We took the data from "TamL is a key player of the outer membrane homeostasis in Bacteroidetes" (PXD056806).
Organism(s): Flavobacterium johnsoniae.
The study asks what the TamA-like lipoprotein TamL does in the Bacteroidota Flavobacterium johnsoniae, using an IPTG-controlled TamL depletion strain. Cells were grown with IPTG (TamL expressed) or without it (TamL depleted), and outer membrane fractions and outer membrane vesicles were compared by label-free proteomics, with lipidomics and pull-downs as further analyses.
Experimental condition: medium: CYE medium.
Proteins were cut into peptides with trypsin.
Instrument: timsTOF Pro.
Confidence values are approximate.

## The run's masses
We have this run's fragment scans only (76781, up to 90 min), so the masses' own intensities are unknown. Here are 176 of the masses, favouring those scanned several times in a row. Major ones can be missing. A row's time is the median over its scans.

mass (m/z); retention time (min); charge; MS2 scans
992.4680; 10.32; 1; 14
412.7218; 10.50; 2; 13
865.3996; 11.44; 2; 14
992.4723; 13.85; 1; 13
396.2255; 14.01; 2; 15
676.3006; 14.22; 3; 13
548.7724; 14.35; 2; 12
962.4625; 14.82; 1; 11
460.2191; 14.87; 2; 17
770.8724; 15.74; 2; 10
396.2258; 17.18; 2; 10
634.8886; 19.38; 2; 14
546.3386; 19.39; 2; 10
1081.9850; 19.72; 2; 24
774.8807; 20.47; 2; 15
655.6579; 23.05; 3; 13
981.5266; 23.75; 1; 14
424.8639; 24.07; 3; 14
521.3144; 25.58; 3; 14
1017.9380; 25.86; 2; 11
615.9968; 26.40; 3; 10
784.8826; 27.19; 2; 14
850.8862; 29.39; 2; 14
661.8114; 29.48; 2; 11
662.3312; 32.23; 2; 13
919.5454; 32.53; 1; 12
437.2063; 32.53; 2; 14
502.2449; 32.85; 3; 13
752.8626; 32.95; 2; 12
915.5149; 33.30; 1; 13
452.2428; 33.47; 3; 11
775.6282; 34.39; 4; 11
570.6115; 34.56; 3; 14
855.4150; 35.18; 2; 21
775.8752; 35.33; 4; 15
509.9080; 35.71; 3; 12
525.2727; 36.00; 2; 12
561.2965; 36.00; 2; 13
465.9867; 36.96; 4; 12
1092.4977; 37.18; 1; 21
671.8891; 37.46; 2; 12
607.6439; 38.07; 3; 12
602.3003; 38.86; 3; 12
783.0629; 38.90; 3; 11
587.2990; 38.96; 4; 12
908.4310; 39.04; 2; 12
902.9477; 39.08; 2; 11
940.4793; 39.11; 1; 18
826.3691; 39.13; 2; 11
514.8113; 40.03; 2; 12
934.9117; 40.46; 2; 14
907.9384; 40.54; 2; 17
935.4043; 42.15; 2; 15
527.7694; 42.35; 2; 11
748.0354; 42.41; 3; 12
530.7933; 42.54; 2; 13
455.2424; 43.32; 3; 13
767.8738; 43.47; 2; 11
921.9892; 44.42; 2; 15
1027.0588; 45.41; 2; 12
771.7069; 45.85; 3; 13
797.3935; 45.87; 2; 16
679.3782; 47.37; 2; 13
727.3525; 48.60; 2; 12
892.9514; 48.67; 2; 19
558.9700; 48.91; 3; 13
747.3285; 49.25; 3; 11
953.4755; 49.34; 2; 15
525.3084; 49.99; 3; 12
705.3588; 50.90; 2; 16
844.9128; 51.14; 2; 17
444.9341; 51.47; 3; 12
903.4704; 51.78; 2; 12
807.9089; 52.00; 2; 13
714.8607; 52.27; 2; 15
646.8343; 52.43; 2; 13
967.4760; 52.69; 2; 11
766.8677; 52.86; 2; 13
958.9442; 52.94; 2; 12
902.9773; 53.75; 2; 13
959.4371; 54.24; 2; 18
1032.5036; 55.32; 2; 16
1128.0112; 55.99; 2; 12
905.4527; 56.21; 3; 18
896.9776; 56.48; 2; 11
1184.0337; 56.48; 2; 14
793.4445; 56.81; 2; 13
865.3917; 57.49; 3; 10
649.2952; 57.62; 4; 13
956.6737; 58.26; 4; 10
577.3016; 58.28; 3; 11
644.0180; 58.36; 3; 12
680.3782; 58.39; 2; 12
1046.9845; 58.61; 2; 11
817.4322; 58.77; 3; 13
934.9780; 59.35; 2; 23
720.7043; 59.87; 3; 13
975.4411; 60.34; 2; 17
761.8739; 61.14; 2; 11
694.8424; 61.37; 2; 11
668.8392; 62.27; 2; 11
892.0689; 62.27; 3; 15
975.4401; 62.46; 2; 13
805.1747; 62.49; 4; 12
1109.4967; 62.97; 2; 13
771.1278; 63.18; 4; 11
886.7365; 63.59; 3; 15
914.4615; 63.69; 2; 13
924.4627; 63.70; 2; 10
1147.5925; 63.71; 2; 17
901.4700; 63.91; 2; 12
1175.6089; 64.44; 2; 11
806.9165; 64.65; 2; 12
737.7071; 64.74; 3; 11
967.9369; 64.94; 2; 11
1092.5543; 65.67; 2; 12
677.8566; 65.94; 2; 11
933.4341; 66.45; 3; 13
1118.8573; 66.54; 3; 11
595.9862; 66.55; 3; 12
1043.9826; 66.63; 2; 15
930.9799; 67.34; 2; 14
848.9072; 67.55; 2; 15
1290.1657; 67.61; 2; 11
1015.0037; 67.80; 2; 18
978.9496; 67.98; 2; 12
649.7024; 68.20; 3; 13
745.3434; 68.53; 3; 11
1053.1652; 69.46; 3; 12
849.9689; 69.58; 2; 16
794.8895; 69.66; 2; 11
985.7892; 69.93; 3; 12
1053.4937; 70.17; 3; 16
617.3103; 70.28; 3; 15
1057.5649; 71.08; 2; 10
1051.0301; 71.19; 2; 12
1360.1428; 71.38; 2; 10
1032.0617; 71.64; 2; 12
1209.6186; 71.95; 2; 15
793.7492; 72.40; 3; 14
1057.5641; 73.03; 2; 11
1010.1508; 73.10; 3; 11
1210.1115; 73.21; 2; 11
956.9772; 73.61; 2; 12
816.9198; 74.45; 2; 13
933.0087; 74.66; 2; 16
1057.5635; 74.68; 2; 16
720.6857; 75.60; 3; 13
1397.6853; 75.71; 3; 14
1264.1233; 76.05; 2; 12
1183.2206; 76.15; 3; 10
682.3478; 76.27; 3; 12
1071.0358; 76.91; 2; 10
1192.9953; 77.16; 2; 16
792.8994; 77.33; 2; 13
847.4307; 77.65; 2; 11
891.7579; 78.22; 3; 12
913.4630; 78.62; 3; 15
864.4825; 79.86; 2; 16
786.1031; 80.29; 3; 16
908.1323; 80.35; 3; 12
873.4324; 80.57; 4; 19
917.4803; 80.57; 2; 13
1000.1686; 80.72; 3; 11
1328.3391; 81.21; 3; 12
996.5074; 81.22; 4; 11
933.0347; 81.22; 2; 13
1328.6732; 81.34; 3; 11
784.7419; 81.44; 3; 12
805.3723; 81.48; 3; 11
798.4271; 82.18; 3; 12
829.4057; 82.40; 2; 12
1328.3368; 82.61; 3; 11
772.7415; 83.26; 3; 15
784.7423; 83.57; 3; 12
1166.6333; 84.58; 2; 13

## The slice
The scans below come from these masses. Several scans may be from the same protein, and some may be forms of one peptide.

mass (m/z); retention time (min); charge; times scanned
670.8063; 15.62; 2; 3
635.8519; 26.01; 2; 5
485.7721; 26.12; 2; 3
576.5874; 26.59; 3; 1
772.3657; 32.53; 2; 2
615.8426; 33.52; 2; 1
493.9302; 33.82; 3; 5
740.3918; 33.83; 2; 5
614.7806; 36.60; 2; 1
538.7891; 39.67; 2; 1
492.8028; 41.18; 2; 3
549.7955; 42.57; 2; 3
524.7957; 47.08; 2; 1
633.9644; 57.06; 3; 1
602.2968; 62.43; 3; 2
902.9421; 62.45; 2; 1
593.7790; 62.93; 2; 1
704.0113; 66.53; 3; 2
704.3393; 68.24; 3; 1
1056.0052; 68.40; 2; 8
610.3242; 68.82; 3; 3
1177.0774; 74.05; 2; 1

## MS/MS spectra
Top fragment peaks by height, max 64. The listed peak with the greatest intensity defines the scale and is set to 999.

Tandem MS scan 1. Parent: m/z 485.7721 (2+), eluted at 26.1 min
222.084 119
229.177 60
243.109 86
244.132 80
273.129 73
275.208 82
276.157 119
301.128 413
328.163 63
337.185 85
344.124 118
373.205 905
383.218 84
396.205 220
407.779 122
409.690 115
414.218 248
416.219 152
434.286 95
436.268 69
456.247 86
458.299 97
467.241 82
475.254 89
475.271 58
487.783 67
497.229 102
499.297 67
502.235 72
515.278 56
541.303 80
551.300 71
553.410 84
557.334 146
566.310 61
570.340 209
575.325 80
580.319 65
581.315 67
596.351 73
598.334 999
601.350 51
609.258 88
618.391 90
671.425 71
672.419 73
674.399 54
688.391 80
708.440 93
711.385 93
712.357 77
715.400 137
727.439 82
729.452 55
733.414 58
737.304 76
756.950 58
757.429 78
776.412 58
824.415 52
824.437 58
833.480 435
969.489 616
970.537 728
Interpretation: HYIALPEK
Assignment confidence: almost certain
Source protein: Polyphosphate:nucleotide phosphotransferase, PPK2 family (SAMN05444388_102612, A0A1M5JMJ7)
Fragment matches: 276.157 y(2) +EK, 373.205 y(3) +P, 557.334 y(5) +AL, 833.480 y(7) +YI, 301.128 b(2) +HY, 414.218 b(3) +I, 598.334 b(5) +AL, 824.437 b(7) +PE, 396.205 b(3)-H2O, 467.241 b(4)-H2O, 580.319 b(5)-H2O, 570.340 a(5), 970.537 p

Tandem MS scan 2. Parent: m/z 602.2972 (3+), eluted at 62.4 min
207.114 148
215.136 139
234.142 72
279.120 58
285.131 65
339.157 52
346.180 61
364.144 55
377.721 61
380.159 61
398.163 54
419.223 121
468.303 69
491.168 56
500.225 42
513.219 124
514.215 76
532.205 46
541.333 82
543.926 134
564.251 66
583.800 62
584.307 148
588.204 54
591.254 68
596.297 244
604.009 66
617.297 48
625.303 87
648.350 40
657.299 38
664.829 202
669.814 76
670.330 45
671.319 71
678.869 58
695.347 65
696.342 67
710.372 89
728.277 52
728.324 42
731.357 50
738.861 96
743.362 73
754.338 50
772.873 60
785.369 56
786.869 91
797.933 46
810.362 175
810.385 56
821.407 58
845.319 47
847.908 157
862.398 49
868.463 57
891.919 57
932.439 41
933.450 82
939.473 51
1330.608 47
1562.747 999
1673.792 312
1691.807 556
Interpretation: LESFYNIKDFENASK
Assignment confidence: almost certain
Source protein: Uncharacterized protein (Fjoh_0657, A5FM81)
Fragment matches: 234.142 y(2) +SK, 419.223 y(4) +NA, 695.347 y(6) +FE, 810.362 y(7) +D, 664.829 y(11)^2, 1562.747 y(13) +SF, 1691.807 y(14) +E, 754.338 b(6), 772.873 y(13)-H2O^2, 1673.792 y(14)-H2O, 215.136 a(2), 596.297 p-H2O^3

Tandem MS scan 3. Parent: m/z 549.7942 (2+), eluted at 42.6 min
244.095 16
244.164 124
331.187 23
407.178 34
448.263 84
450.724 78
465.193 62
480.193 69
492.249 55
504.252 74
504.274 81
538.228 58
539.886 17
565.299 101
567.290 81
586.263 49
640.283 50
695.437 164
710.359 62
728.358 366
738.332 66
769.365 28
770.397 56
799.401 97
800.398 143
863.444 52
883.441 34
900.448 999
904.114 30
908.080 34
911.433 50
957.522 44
Interpretation: VVTAYSFSPK
Assignment confidence: almost certain
Source protein: Tetratricopeptide repeat protein (Fjoh_0660, A5FM68)
Fragment matches: 244.164 y(2) +PK, 565.299 y(5) +SFS, 728.358 y(6) +Y, 799.401 y(7) +A, 900.448 y(8) +T, 450.724 y(8)^2, 710.359 y(6)-H2O

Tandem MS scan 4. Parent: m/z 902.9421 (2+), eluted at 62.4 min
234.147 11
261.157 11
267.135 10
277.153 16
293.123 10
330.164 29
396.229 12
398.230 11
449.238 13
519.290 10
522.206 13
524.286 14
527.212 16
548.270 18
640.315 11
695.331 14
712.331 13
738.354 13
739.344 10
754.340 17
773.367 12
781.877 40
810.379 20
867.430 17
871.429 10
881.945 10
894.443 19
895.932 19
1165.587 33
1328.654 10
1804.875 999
The same neutral mass as scan 2, at another charge and at about the same time. The peaks in common include scan 2's b(6), y(2), y(6) and y(7).
Interpretation: LESFYNIKDFENASK
Assignment confidence: almost certain
Source protein: Uncharacterized protein (Fjoh_0657, A5FM81)
Fragment matches: 234.147 y(2) +SK, 548.270 y(5) +ENA, 695.331 y(6) +F, 810.379 y(7) +D, 1165.587 y(10) +NIK, 1328.654 y(11) +Y, 738.354 y(12)^2 +F, 781.877 y(13)^2 +S, 330.164 b(3) +LES, 754.340 b(6) +FYN, 867.430 b(7) +I, 773.367 y(13)-NH3^2, 894.443 p-NH3^2, 1804.875 p

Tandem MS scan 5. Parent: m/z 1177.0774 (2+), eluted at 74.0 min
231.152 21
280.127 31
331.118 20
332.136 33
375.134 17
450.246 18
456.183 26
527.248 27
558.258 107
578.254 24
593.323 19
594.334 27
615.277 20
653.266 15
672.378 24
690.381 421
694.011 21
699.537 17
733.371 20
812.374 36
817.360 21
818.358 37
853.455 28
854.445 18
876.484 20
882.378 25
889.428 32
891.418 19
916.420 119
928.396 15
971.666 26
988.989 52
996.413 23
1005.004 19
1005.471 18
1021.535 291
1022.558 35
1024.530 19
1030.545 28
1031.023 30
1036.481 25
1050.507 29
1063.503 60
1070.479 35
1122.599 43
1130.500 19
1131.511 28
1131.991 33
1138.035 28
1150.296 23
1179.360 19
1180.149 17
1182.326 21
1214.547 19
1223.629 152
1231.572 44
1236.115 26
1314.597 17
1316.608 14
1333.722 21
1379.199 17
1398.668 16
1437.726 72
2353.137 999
Interpretation: NISENMQVDVTTPAYPGEIFK
Assignment confidence: almost certain
Source protein: Efflux transporter, RND family, MFP subunit (Fjoh_4294, A5FBX5)
Fragment matches: 593.323 y(5), 690.381 y(6) +P, 853.455 y(7) +Y, 1021.535 y(9) +PA, 1122.599 y(10) +T, 1223.629 y(11) +T, 1437.726 y(13) +DV, 1063.503 y(19)^2, 558.258 b(5), 817.360 b(7) +MQ, 916.420 b(8) +V, 1130.500 b(10) +DV, 1231.572 b(11) +T, 672.378 y(6)-H2O, 889.428 y(16)-H2O^2, 1214.547 b(11)-NH3, 1314.597 b(12)-H2O, 2353.137 p, 375.134 internal ENM, 615.277 internal PAYPGE

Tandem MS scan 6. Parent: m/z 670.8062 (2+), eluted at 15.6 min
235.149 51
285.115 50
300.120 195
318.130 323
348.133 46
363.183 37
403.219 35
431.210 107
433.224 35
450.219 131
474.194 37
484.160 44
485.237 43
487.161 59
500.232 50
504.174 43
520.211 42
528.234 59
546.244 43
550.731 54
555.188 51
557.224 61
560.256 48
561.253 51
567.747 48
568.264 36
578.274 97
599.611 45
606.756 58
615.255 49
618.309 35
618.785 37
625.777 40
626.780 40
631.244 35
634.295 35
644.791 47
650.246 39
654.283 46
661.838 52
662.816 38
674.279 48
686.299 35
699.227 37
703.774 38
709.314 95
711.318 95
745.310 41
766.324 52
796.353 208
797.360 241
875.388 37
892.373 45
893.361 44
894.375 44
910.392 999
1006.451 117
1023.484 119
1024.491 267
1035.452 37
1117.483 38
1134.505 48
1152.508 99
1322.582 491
Interpretation: STELNSMQSESK
Assignment confidence: almost certain
Source protein: Efflux transporter, RND family, MFP subunit (Fjoh_4294, A5FBX5)
Fragment matches: 363.183 y(3) +ESK, 450.219 y(4) +S, 578.274 y(5) +Q, 709.314 y(6) +M, 796.353 y(7) +S, 910.392 y(8) +N, 1023.484 y(9) +L, 1152.508 y(10) +E, 318.130 b(3) +STE, 431.210 b(4) +L, 561.253 y(5)-NH3, 892.373 y(8)-H2O, 893.361 y(8)-NH3, 1006.451 y(9)-NH3, 1134.505 y(10)-H2O, 618.785 y(11)-NH3^2, 300.120 b(3)-H2O, 528.234 b(5)-NH3, 615.255 b(6)-NH3, 745.310 b(7)-H2O, 403.219 a(4)

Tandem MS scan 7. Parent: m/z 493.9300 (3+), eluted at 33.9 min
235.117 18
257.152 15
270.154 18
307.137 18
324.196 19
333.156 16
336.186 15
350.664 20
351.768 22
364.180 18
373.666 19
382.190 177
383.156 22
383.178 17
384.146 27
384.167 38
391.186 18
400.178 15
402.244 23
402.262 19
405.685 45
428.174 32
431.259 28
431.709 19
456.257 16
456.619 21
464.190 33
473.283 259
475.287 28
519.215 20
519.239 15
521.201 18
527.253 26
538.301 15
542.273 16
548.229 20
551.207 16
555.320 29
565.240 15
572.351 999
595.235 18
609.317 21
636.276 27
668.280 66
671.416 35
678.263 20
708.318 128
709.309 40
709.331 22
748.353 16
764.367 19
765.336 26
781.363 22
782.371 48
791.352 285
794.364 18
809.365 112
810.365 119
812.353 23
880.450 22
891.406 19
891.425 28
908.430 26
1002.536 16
Interpretation: IMHPDNTVVAQVR
Assignment confidence: almost certain
Source protein: Large ribosomal subunit protein bL25 (rplY, A5FKV4)
Fragment matches: 402.244 y(3) +QVR, 473.283 y(4) +A, 572.351 y(5) +V, 671.416 y(6) +V, 382.190 b(3) +IMH, 708.318 b(6) +PDN, 809.365 b(7) +T, 908.430 b(8) +V, 456.257 y(4)-NH3, 555.320 y(5)-NH3, 609.317 y(11)-H2O^2, 364.180 b(3)-H2O, 791.352 b(7)-H2O, 891.406 b(8)-NH3, 781.363 a(7), 235.117 internal HP, 428.174 internal PDNT, 464.190 internal HPDN

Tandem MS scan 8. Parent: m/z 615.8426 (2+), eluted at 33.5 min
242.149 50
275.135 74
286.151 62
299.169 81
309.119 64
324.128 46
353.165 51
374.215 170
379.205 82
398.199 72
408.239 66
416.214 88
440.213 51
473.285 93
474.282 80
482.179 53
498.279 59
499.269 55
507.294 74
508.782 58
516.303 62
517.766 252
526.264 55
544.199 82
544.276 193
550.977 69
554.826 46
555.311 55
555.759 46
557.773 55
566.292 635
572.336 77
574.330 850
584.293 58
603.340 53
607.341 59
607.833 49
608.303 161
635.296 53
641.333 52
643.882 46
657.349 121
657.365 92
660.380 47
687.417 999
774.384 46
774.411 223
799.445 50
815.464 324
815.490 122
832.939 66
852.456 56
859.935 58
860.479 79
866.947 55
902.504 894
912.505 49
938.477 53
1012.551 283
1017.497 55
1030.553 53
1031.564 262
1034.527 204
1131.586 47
Interpretation: SLQSQITVAQR
Assignment confidence: almost certain
Source protein: Efflux transporter, RND family, MFP subunit (Fjoh_4294, A5FBX5)
Fragment matches: 374.215 y(3) +AQR, 473.285 y(4) +V, 574.330 y(5) +T, 687.417 y(6) +I, 815.464 y(7) +Q, 408.239 y(7)^2, 902.504 y(8) +S, 1030.553 y(9) +Q, 572.336 y(10)^2 +L, 416.214 b(4), 544.276 b(5) +Q, 657.349 b(6) +I, 286.151 y(2)-NH3, 1012.551 y(9)-H2O, 398.199 b(4)-H2O, 526.264 b(5)-H2O, 607.341 p-NH3^2, 242.149 internal LQ, 299.169 internal VAQ

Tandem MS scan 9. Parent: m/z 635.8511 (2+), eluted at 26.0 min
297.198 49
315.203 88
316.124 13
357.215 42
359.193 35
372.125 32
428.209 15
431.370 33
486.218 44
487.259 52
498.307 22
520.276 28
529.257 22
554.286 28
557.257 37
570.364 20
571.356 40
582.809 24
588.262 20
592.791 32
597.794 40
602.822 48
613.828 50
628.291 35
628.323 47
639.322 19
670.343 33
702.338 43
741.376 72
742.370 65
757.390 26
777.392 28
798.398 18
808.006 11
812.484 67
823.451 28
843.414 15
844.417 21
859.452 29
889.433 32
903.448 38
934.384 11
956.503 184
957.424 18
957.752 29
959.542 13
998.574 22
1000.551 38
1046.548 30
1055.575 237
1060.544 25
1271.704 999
Interpretation: SKGGEELAAIPAK
Assignment confidence: almost certain
Source protein: Efflux transporter, RND family, MFP subunit (Fjoh_4294, A5FBX5)
Fragment matches: 315.203 y(3) +PAK, 570.364 y(6) +AAI, 812.484 y(8) +EL, 1055.575 y(11) +GGE, 588.262 b(6), 843.414 b(9) +LAA, 956.503 b(10) +I, 554.286 b(12)-NH3^2

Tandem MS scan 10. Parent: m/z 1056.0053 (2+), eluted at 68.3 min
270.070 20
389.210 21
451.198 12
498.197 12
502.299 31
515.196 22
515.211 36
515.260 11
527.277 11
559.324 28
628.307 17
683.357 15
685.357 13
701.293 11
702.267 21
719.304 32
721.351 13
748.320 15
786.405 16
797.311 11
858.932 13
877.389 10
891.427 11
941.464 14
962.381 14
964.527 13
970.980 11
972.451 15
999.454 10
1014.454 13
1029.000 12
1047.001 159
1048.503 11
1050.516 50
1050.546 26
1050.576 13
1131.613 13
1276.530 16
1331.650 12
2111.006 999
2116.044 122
Interpretation: LGDNN[Deamidated]GFGGEVSYQLGLNQK
Assignment confidence: more likely than not
Other possibilities: LGDN[Deamidated]NGFGGEVSYQLGLNQK (less likely)
Source protein: Outer membrane protein beta-barrel domain-containing protein (SAMN05444388_10248, A0A1M5ICY0)
Fragment matches (top candidate): 389.210 y(3) +NQK, 502.299 y(4) +L, 559.324 y(5) +G, 1050.546 y(9), 999.454 y(19)^2, 515.211 b(5), 719.304 b(7) +GF, 962.381 b(10) +GGE, 1131.613 y(10)-H2O, 701.293 b(7)-H2O, 702.267 b(7)-NH3, 1047.001 p-H2O^2, 2111.006 p

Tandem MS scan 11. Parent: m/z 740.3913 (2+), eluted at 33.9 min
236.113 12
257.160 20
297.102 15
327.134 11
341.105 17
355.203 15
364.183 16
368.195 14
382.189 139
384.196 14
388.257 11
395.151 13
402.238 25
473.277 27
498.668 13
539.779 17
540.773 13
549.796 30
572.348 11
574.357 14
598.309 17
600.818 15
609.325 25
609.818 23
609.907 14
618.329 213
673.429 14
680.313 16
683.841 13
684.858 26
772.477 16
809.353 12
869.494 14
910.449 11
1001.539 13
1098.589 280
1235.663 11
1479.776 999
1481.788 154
Same neutral mass as scan 7, at another charge and at about the same time. Shared peaks include that scan's b(3), b(7), y(3), y(4) and y(5).
Interpretation: IMHPDNTVVAQVR
Assignment confidence: almost certain
Source protein: Large ribosomal subunit protein bL25 (rplY, A5FKV4)
Fragment matches: 402.238 y(3) +QVR, 473.277 y(4) +A, 572.348 y(5) +V, 772.477 y(7) +TV, 1001.539 y(9) +DN, 1098.589 y(10) +P, 549.796 y(10)^2, 1235.663 y(11) +H, 618.329 y(11)^2, 683.841 y(12)^2 +M, 382.189 b(3) +IMH, 809.353 b(7), 539.779 b(10)^2 +VVA, 257.160 y(2)-NH3, 869.494 y(8)-NH3, 609.325 y(11)-H2O^2, 609.818 y(11)-NH3^2, 364.183 b(3)-H2O, 1479.776 p

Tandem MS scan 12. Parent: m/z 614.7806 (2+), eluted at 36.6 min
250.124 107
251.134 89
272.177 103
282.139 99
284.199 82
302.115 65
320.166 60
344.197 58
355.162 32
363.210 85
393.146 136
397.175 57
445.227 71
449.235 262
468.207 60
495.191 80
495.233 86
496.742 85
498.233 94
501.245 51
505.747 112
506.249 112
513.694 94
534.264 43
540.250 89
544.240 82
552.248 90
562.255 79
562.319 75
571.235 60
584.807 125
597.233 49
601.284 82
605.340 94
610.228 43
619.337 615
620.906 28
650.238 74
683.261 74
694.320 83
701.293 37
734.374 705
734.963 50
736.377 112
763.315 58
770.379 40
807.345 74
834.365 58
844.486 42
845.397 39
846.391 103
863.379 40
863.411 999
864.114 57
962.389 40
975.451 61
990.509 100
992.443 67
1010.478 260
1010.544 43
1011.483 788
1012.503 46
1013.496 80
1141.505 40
Interpretation: SMFEDGISSQK
Assignment confidence: almost certain
Source protein: Efflux transporter, RND family, MFP subunit (Fjoh_4294, A5FBX5)
Fragment matches: 449.235 y(4), 562.319 y(5) +I, 619.337 y(6) +G, 734.374 y(7) +D, 863.411 y(8) +E, 1010.478 y(9) +F, 505.747 y(9)^2, 1141.505 y(10) +M, 495.191 b(4), 610.228 b(5) +D, 344.197 y(3)-H2O, 845.397 y(8)-H2O, 846.391 y(8)-NH3, 496.742 y(9)-H2O^2, 562.255 y(10)-H2O^2, 506.249 y(9)^2 13C

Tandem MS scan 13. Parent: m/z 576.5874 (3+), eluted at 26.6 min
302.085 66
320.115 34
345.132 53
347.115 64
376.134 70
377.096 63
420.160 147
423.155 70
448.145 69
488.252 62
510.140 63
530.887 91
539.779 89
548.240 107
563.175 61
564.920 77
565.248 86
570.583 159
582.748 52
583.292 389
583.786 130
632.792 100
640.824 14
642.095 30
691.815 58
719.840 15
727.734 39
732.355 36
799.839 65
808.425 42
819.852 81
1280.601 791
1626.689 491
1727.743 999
Interpretation: no reliable match

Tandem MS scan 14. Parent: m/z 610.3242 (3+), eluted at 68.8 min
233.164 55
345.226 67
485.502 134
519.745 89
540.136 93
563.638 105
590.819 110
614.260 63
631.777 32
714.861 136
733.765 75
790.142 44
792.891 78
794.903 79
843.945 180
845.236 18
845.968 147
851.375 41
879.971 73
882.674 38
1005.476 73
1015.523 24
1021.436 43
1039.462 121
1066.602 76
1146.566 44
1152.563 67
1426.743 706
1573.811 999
Interpretation: AAIFDNNRDYILIYK
Assignment confidence: about even
Source protein: Efflux transporter, RND family, MFP subunit (Fjoh_4294, A5FBX5), if the peptide is right
Fragment matches: 1426.743 y(11), 1573.811 y(12) +F, 843.945 y(13)^2 +I, 1066.602 y(8)-NH3, 590.819 y(9)-NH3^2

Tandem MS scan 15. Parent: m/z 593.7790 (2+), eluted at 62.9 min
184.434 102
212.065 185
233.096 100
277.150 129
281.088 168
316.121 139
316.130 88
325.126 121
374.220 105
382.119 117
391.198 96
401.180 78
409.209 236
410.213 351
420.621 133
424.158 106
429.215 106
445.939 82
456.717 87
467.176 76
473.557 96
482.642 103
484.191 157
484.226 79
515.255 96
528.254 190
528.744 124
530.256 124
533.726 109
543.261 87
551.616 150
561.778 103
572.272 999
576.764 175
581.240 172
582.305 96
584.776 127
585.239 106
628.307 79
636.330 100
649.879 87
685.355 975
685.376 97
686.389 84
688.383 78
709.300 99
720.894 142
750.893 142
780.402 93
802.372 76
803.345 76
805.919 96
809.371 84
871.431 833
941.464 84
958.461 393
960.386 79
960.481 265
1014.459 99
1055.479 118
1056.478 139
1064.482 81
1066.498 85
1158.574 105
Interpretation: NNSWLYFDK
Assignment confidence: almost certain
Source protein: Efflux transporter, RND family, MFP subunit (Fjoh_4294, A5FBX5)
Fragment matches: 409.209 y(3) +FDK, 572.272 y(4) +Y, 685.355 y(5) +L, 871.431 y(6) +W, 958.461 y(7) +S, 316.121 b(3) +NNS, 391.198 y(3)-H2O, 1055.479 y(8)-NH3, 528.254 y(8)-NH3^2, 212.065 b(2)-NH3, 484.191 b(4)-H2O, 584.776 p-H2O^2, 1056.478 y(8)-NH3 13C

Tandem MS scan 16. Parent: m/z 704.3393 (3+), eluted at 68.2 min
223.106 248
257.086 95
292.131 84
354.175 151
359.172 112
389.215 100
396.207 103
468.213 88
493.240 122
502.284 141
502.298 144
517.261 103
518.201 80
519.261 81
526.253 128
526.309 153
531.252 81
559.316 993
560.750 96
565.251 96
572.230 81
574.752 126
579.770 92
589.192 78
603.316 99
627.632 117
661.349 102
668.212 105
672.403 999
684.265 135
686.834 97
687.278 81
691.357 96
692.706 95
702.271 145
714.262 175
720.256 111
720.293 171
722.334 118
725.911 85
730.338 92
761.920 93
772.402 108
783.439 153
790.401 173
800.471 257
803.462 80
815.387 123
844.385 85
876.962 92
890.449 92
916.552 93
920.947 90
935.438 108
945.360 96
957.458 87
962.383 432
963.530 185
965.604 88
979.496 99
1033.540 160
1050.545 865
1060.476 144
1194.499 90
Interpretation: LGDNN[Deamidated]GFGGEVSYQLGLNQK
Assignment confidence: more likely than not
Other possibilities: LGDN[Deamidated]NGFGGEVSYQLGLNQK (less likely)
Source protein: Outer membrane protein beta-barrel domain-containing protein (SAMN05444388_10248, A0A1M5ICY0)
Fragment matches (top candidate): 389.215 y(3) +NQK, 502.298 y(4) +L, 559.316 y(5) +G, 672.403 y(6) +L, 800.471 y(7) +Q, 963.530 y(8) +Y, 1050.545 y(9) +S, 572.230 b(6), 962.383 b(10), 783.439 y(7)-NH3, 1033.540 y(9)-NH3, 517.261 y(9)-NH3^2, 790.401 y(15)-NH3^2, 702.271 b(7)-NH3, 945.360 b(10)-NH3, 292.131 internal YQ

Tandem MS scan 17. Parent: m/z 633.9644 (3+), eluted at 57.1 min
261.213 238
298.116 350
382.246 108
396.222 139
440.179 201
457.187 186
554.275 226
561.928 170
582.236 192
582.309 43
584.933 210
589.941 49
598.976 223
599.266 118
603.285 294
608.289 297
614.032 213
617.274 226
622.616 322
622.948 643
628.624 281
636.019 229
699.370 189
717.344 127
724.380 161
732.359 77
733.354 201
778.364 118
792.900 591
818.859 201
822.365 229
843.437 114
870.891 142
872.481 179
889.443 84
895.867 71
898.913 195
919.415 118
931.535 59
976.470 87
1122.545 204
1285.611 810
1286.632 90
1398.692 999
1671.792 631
Compared with scan 15, the neutral mass is about 713.33 Da heavier. Shifted by that mass: that scan's y(3) to 1122.545 (y(10) here), y(4) to 1285.611 (y(11) here), y(5) to 1398.692 (y(12) here), y(7) to 1671.792 (y(14) here).
Interpretation: NNSWLYFDKGVNEGEK
Assignment confidence: highly likely
Source protein: Efflux transporter, RND family, MFP subunit (Fjoh_4294, A5FBX5)
Fragment matches: 732.359 y(7), 1122.545 y(10) +FDK, 1285.611 y(11) +Y, 1398.692 y(12) +L, 792.900 y(13)^2 +W, 1671.792 y(14) +S, 778.364 b(6), 843.437 y(8)-NH3, 298.116 b(3)-H2O

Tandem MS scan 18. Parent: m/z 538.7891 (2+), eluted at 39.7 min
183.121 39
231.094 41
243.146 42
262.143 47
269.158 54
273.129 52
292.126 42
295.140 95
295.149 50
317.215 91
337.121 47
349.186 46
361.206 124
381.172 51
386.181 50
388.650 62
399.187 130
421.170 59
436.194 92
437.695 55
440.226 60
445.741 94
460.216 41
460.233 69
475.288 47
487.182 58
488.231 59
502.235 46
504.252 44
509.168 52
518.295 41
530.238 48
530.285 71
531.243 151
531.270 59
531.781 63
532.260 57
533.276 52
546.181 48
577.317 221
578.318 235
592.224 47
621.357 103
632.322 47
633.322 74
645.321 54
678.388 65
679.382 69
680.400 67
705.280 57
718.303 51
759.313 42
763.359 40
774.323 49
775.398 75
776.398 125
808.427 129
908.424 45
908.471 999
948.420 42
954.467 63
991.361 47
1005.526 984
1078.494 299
Interpretation: APTEGFIVDK
Assignment confidence: almost certain
Source protein: Efflux transporter, RND family, MFP subunit (Fjoh_4294, A5FBX5)
Fragment matches: 262.143 y(2) +DK, 361.206 y(3) +V, 621.357 y(5) +FI, 678.388 y(6) +G, 908.471 y(8) +TE, 1005.526 y(9) +P, 399.187 b(4), 445.741 y(8)-H2O^2, 381.172 b(4)-H2O, 645.321 internal PTEGFI

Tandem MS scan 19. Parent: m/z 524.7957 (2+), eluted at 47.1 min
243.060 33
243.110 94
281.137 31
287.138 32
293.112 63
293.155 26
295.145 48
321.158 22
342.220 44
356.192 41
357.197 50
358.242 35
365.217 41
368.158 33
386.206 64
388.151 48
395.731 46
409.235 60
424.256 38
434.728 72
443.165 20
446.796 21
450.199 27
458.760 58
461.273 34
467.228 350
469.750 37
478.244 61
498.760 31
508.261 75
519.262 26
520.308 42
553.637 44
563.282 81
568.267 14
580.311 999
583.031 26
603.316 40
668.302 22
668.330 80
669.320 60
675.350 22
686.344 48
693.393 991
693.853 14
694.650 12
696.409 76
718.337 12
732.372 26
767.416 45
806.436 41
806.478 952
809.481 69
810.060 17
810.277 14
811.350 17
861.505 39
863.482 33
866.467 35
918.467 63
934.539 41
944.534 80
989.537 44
Interpretation: NQLLIYER
Assignment confidence: almost certain
Source protein: Efflux transporter, RND family, MFP subunit (Fjoh_4294, A5FBX5)
Fragment matches: 467.228 y(3) +YER, 580.311 y(4) +I, 693.393 y(5) +L, 806.478 y(6) +L, 934.539 y(7) +Q, 243.110 b(2) +NQ, 356.192 b(3) +L, 287.138 y(2)-NH3, 450.199 y(3)-NH3, 563.282 y(4)-NH3, 293.112 internal YE

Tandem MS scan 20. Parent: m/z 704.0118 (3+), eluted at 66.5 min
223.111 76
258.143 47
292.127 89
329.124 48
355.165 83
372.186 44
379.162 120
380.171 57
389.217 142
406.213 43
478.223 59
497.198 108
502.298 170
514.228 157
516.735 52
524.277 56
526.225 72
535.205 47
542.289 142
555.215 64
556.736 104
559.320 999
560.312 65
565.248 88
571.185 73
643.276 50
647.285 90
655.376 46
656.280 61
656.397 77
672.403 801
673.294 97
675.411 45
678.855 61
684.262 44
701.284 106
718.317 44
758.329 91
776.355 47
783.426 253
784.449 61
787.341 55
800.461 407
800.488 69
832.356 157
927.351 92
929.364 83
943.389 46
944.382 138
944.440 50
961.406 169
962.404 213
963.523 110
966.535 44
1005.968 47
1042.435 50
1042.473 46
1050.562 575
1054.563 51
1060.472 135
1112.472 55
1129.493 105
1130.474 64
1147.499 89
Interpretation: LGDNNGFGGEVSYQLGLNQK
Assignment confidence: almost certain
Source protein: Outer membrane protein beta-barrel domain-containing protein (SAMN05444388_10248, A0A1M5ICY0)
Fragment matches: 389.217 y(3) +NQK, 502.298 y(4) +L, 559.320 y(5) +G, 672.403 y(6) +L, 800.461 y(7) +Q, 963.523 y(8) +Y, 1050.562 y(9) +S, 514.228 b(5), 718.317 b(7) +GF, 832.356 b(9) +GG, 961.406 b(10) +E, 1060.472 b(11) +V, 1147.499 b(12) +S, 372.186 y(3)-NH3, 542.289 y(5)-NH3, 655.376 y(6)-NH3, 783.426 y(7)-NH3, 497.198 b(5)-NH3, 701.284 b(7)-NH3, 943.389 b(10)-H2O, 944.382 b(10)-NH3, 1042.473 b(11)-H2O, 1129.493 b(12)-H2O, 1130.474 b(12)-NH3, 258.143 a(3), 292.127 internal YQ, 379.162 internal SYQ

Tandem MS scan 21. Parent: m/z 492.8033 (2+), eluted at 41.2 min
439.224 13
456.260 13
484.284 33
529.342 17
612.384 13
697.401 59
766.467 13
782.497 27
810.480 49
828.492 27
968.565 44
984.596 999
Interpretation: RGLEALGLR
Assignment confidence: almost certain
Source protein: Large ribosomal subunit protein uL30 (rpmD, A5FN03)
Fragment matches: 529.342 y(5), 828.492 y(8) +GLE, 456.260 b(4), 697.401 b(7) +ALG, 810.480 b(8) +L, 439.224 b(4)-NH3, 484.284 p-NH3^2, 984.596 p

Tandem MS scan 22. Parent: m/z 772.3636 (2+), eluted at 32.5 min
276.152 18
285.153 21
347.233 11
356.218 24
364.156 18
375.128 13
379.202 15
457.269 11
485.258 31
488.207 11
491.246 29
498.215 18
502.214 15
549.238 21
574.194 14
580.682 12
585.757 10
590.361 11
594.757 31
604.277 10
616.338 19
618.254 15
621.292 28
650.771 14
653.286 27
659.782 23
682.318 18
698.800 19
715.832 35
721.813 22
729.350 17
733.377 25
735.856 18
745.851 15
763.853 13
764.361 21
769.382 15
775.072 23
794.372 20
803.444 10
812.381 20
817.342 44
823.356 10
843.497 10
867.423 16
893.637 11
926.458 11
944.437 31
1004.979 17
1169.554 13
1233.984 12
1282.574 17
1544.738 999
Interpretation: IIEEDKYNC[Carbamidomethyl]FRG
Assignment confidence: highly likely
Source protein: DUF3024 domain-containing protein (Fjoh_4389, A5FBM4)
Fragment matches: 379.202 y(3) +FRG, 653.286 y(5) +NC[Carbamidomethyl], 944.437 y(7) +KY, 594.757 y(9)^2 +ED, 356.218 b(3) +IIE, 485.258 b(4) +E, 585.757 y(9)-H2O^2, 650.771 y(10)-NH3^2, 763.853 p-NH3^2, 764.361 p-NH3^2 13C

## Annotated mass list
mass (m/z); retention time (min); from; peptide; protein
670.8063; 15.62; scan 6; STELNSMQSESK; Efflux transporter, RND family, MFP subunit (A5FBX5)
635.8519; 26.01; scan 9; SKGGEELAAIPAK; Efflux transporter, RND family, MFP subunit (A5FBX5)
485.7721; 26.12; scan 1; HYIALPEK; Polyphosphate:nucleotide phosphotransferase, PPK2 family (A0A1M5JMJ7)
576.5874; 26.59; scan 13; not assigned; -
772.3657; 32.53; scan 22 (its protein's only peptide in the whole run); IIEEDKYNC[Carbamidomethyl]FRG; DUF3024 domain-containing protein (A5FBM4) (rests on one peptide)
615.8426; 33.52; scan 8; SLQSQITVAQR; Efflux transporter, RND family, MFP subunit (A5FBX5)
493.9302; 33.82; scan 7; IMHPDNTVVAQVR; rplY
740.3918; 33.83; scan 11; IMHPDNTVVAQVR; rplY
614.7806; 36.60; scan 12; SMFEDGISSQK; Efflux transporter, RND family, MFP subunit (A5FBX5)
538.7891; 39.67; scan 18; APTEGFIVDK; Efflux transporter, RND family, MFP subunit (A5FBX5)
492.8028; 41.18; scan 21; RGLEALGLR; rpmD
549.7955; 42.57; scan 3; VVTAYSFSPK; Tetratricopeptide repeat protein (A5FM68)
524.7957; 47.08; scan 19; NQLLIYER; Efflux transporter, RND family, MFP subunit (A5FBX5)
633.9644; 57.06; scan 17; NNSWLYFDKGVNEGEK; Efflux transporter, RND family, MFP subunit (A5FBX5)
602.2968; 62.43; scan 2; LESFYNIKDFENASK; Uncharacterized protein (A5FM81)
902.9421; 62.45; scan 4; LESFYNIKDFENASK; Uncharacterized protein (A5FM81)
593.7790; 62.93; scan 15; NNSWLYFDK; Efflux transporter, RND family, MFP subunit (A5FBX5)
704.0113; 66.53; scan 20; LGDNNGFGGEVSYQLGLNQK; Outer membrane protein beta-barrel domain-containing protein (A0A1M5ICY0)
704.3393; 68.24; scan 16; LGDNN[Deamidated]GFGGEVSYQLGLNQK (site uncertain); Outer membrane protein beta-barrel domain-containing protein (A0A1M5ICY0)
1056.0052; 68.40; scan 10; LGDNN[Deamidated]GFGGEVSYQLGLNQK (site uncertain); Outer membrane protein beta-barrel domain-containing protein (A0A1M5ICY0)
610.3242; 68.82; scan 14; AAIFDNNRDYILIYK (uncertain); Efflux transporter, RND family, MFP subunit (A5FBX5), if the peptide is right
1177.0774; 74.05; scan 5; NISENMQVDVTTPAYPGEIFK; Efflux transporter, RND family, MFP subunit (A5FBX5)

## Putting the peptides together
- Scans 5, 6, 8, 9, 12, 15, 17, 18 and 19: 9 peptides of Efflux transporter, RND family, MFP subunit (Fjoh_4294, A5FBX5). These scans cover residues 101-123, 130-140, 179-188, 225-245, 288-300, 331-346 and 351-358 of its 361 residues. Scan 14 may belong here too.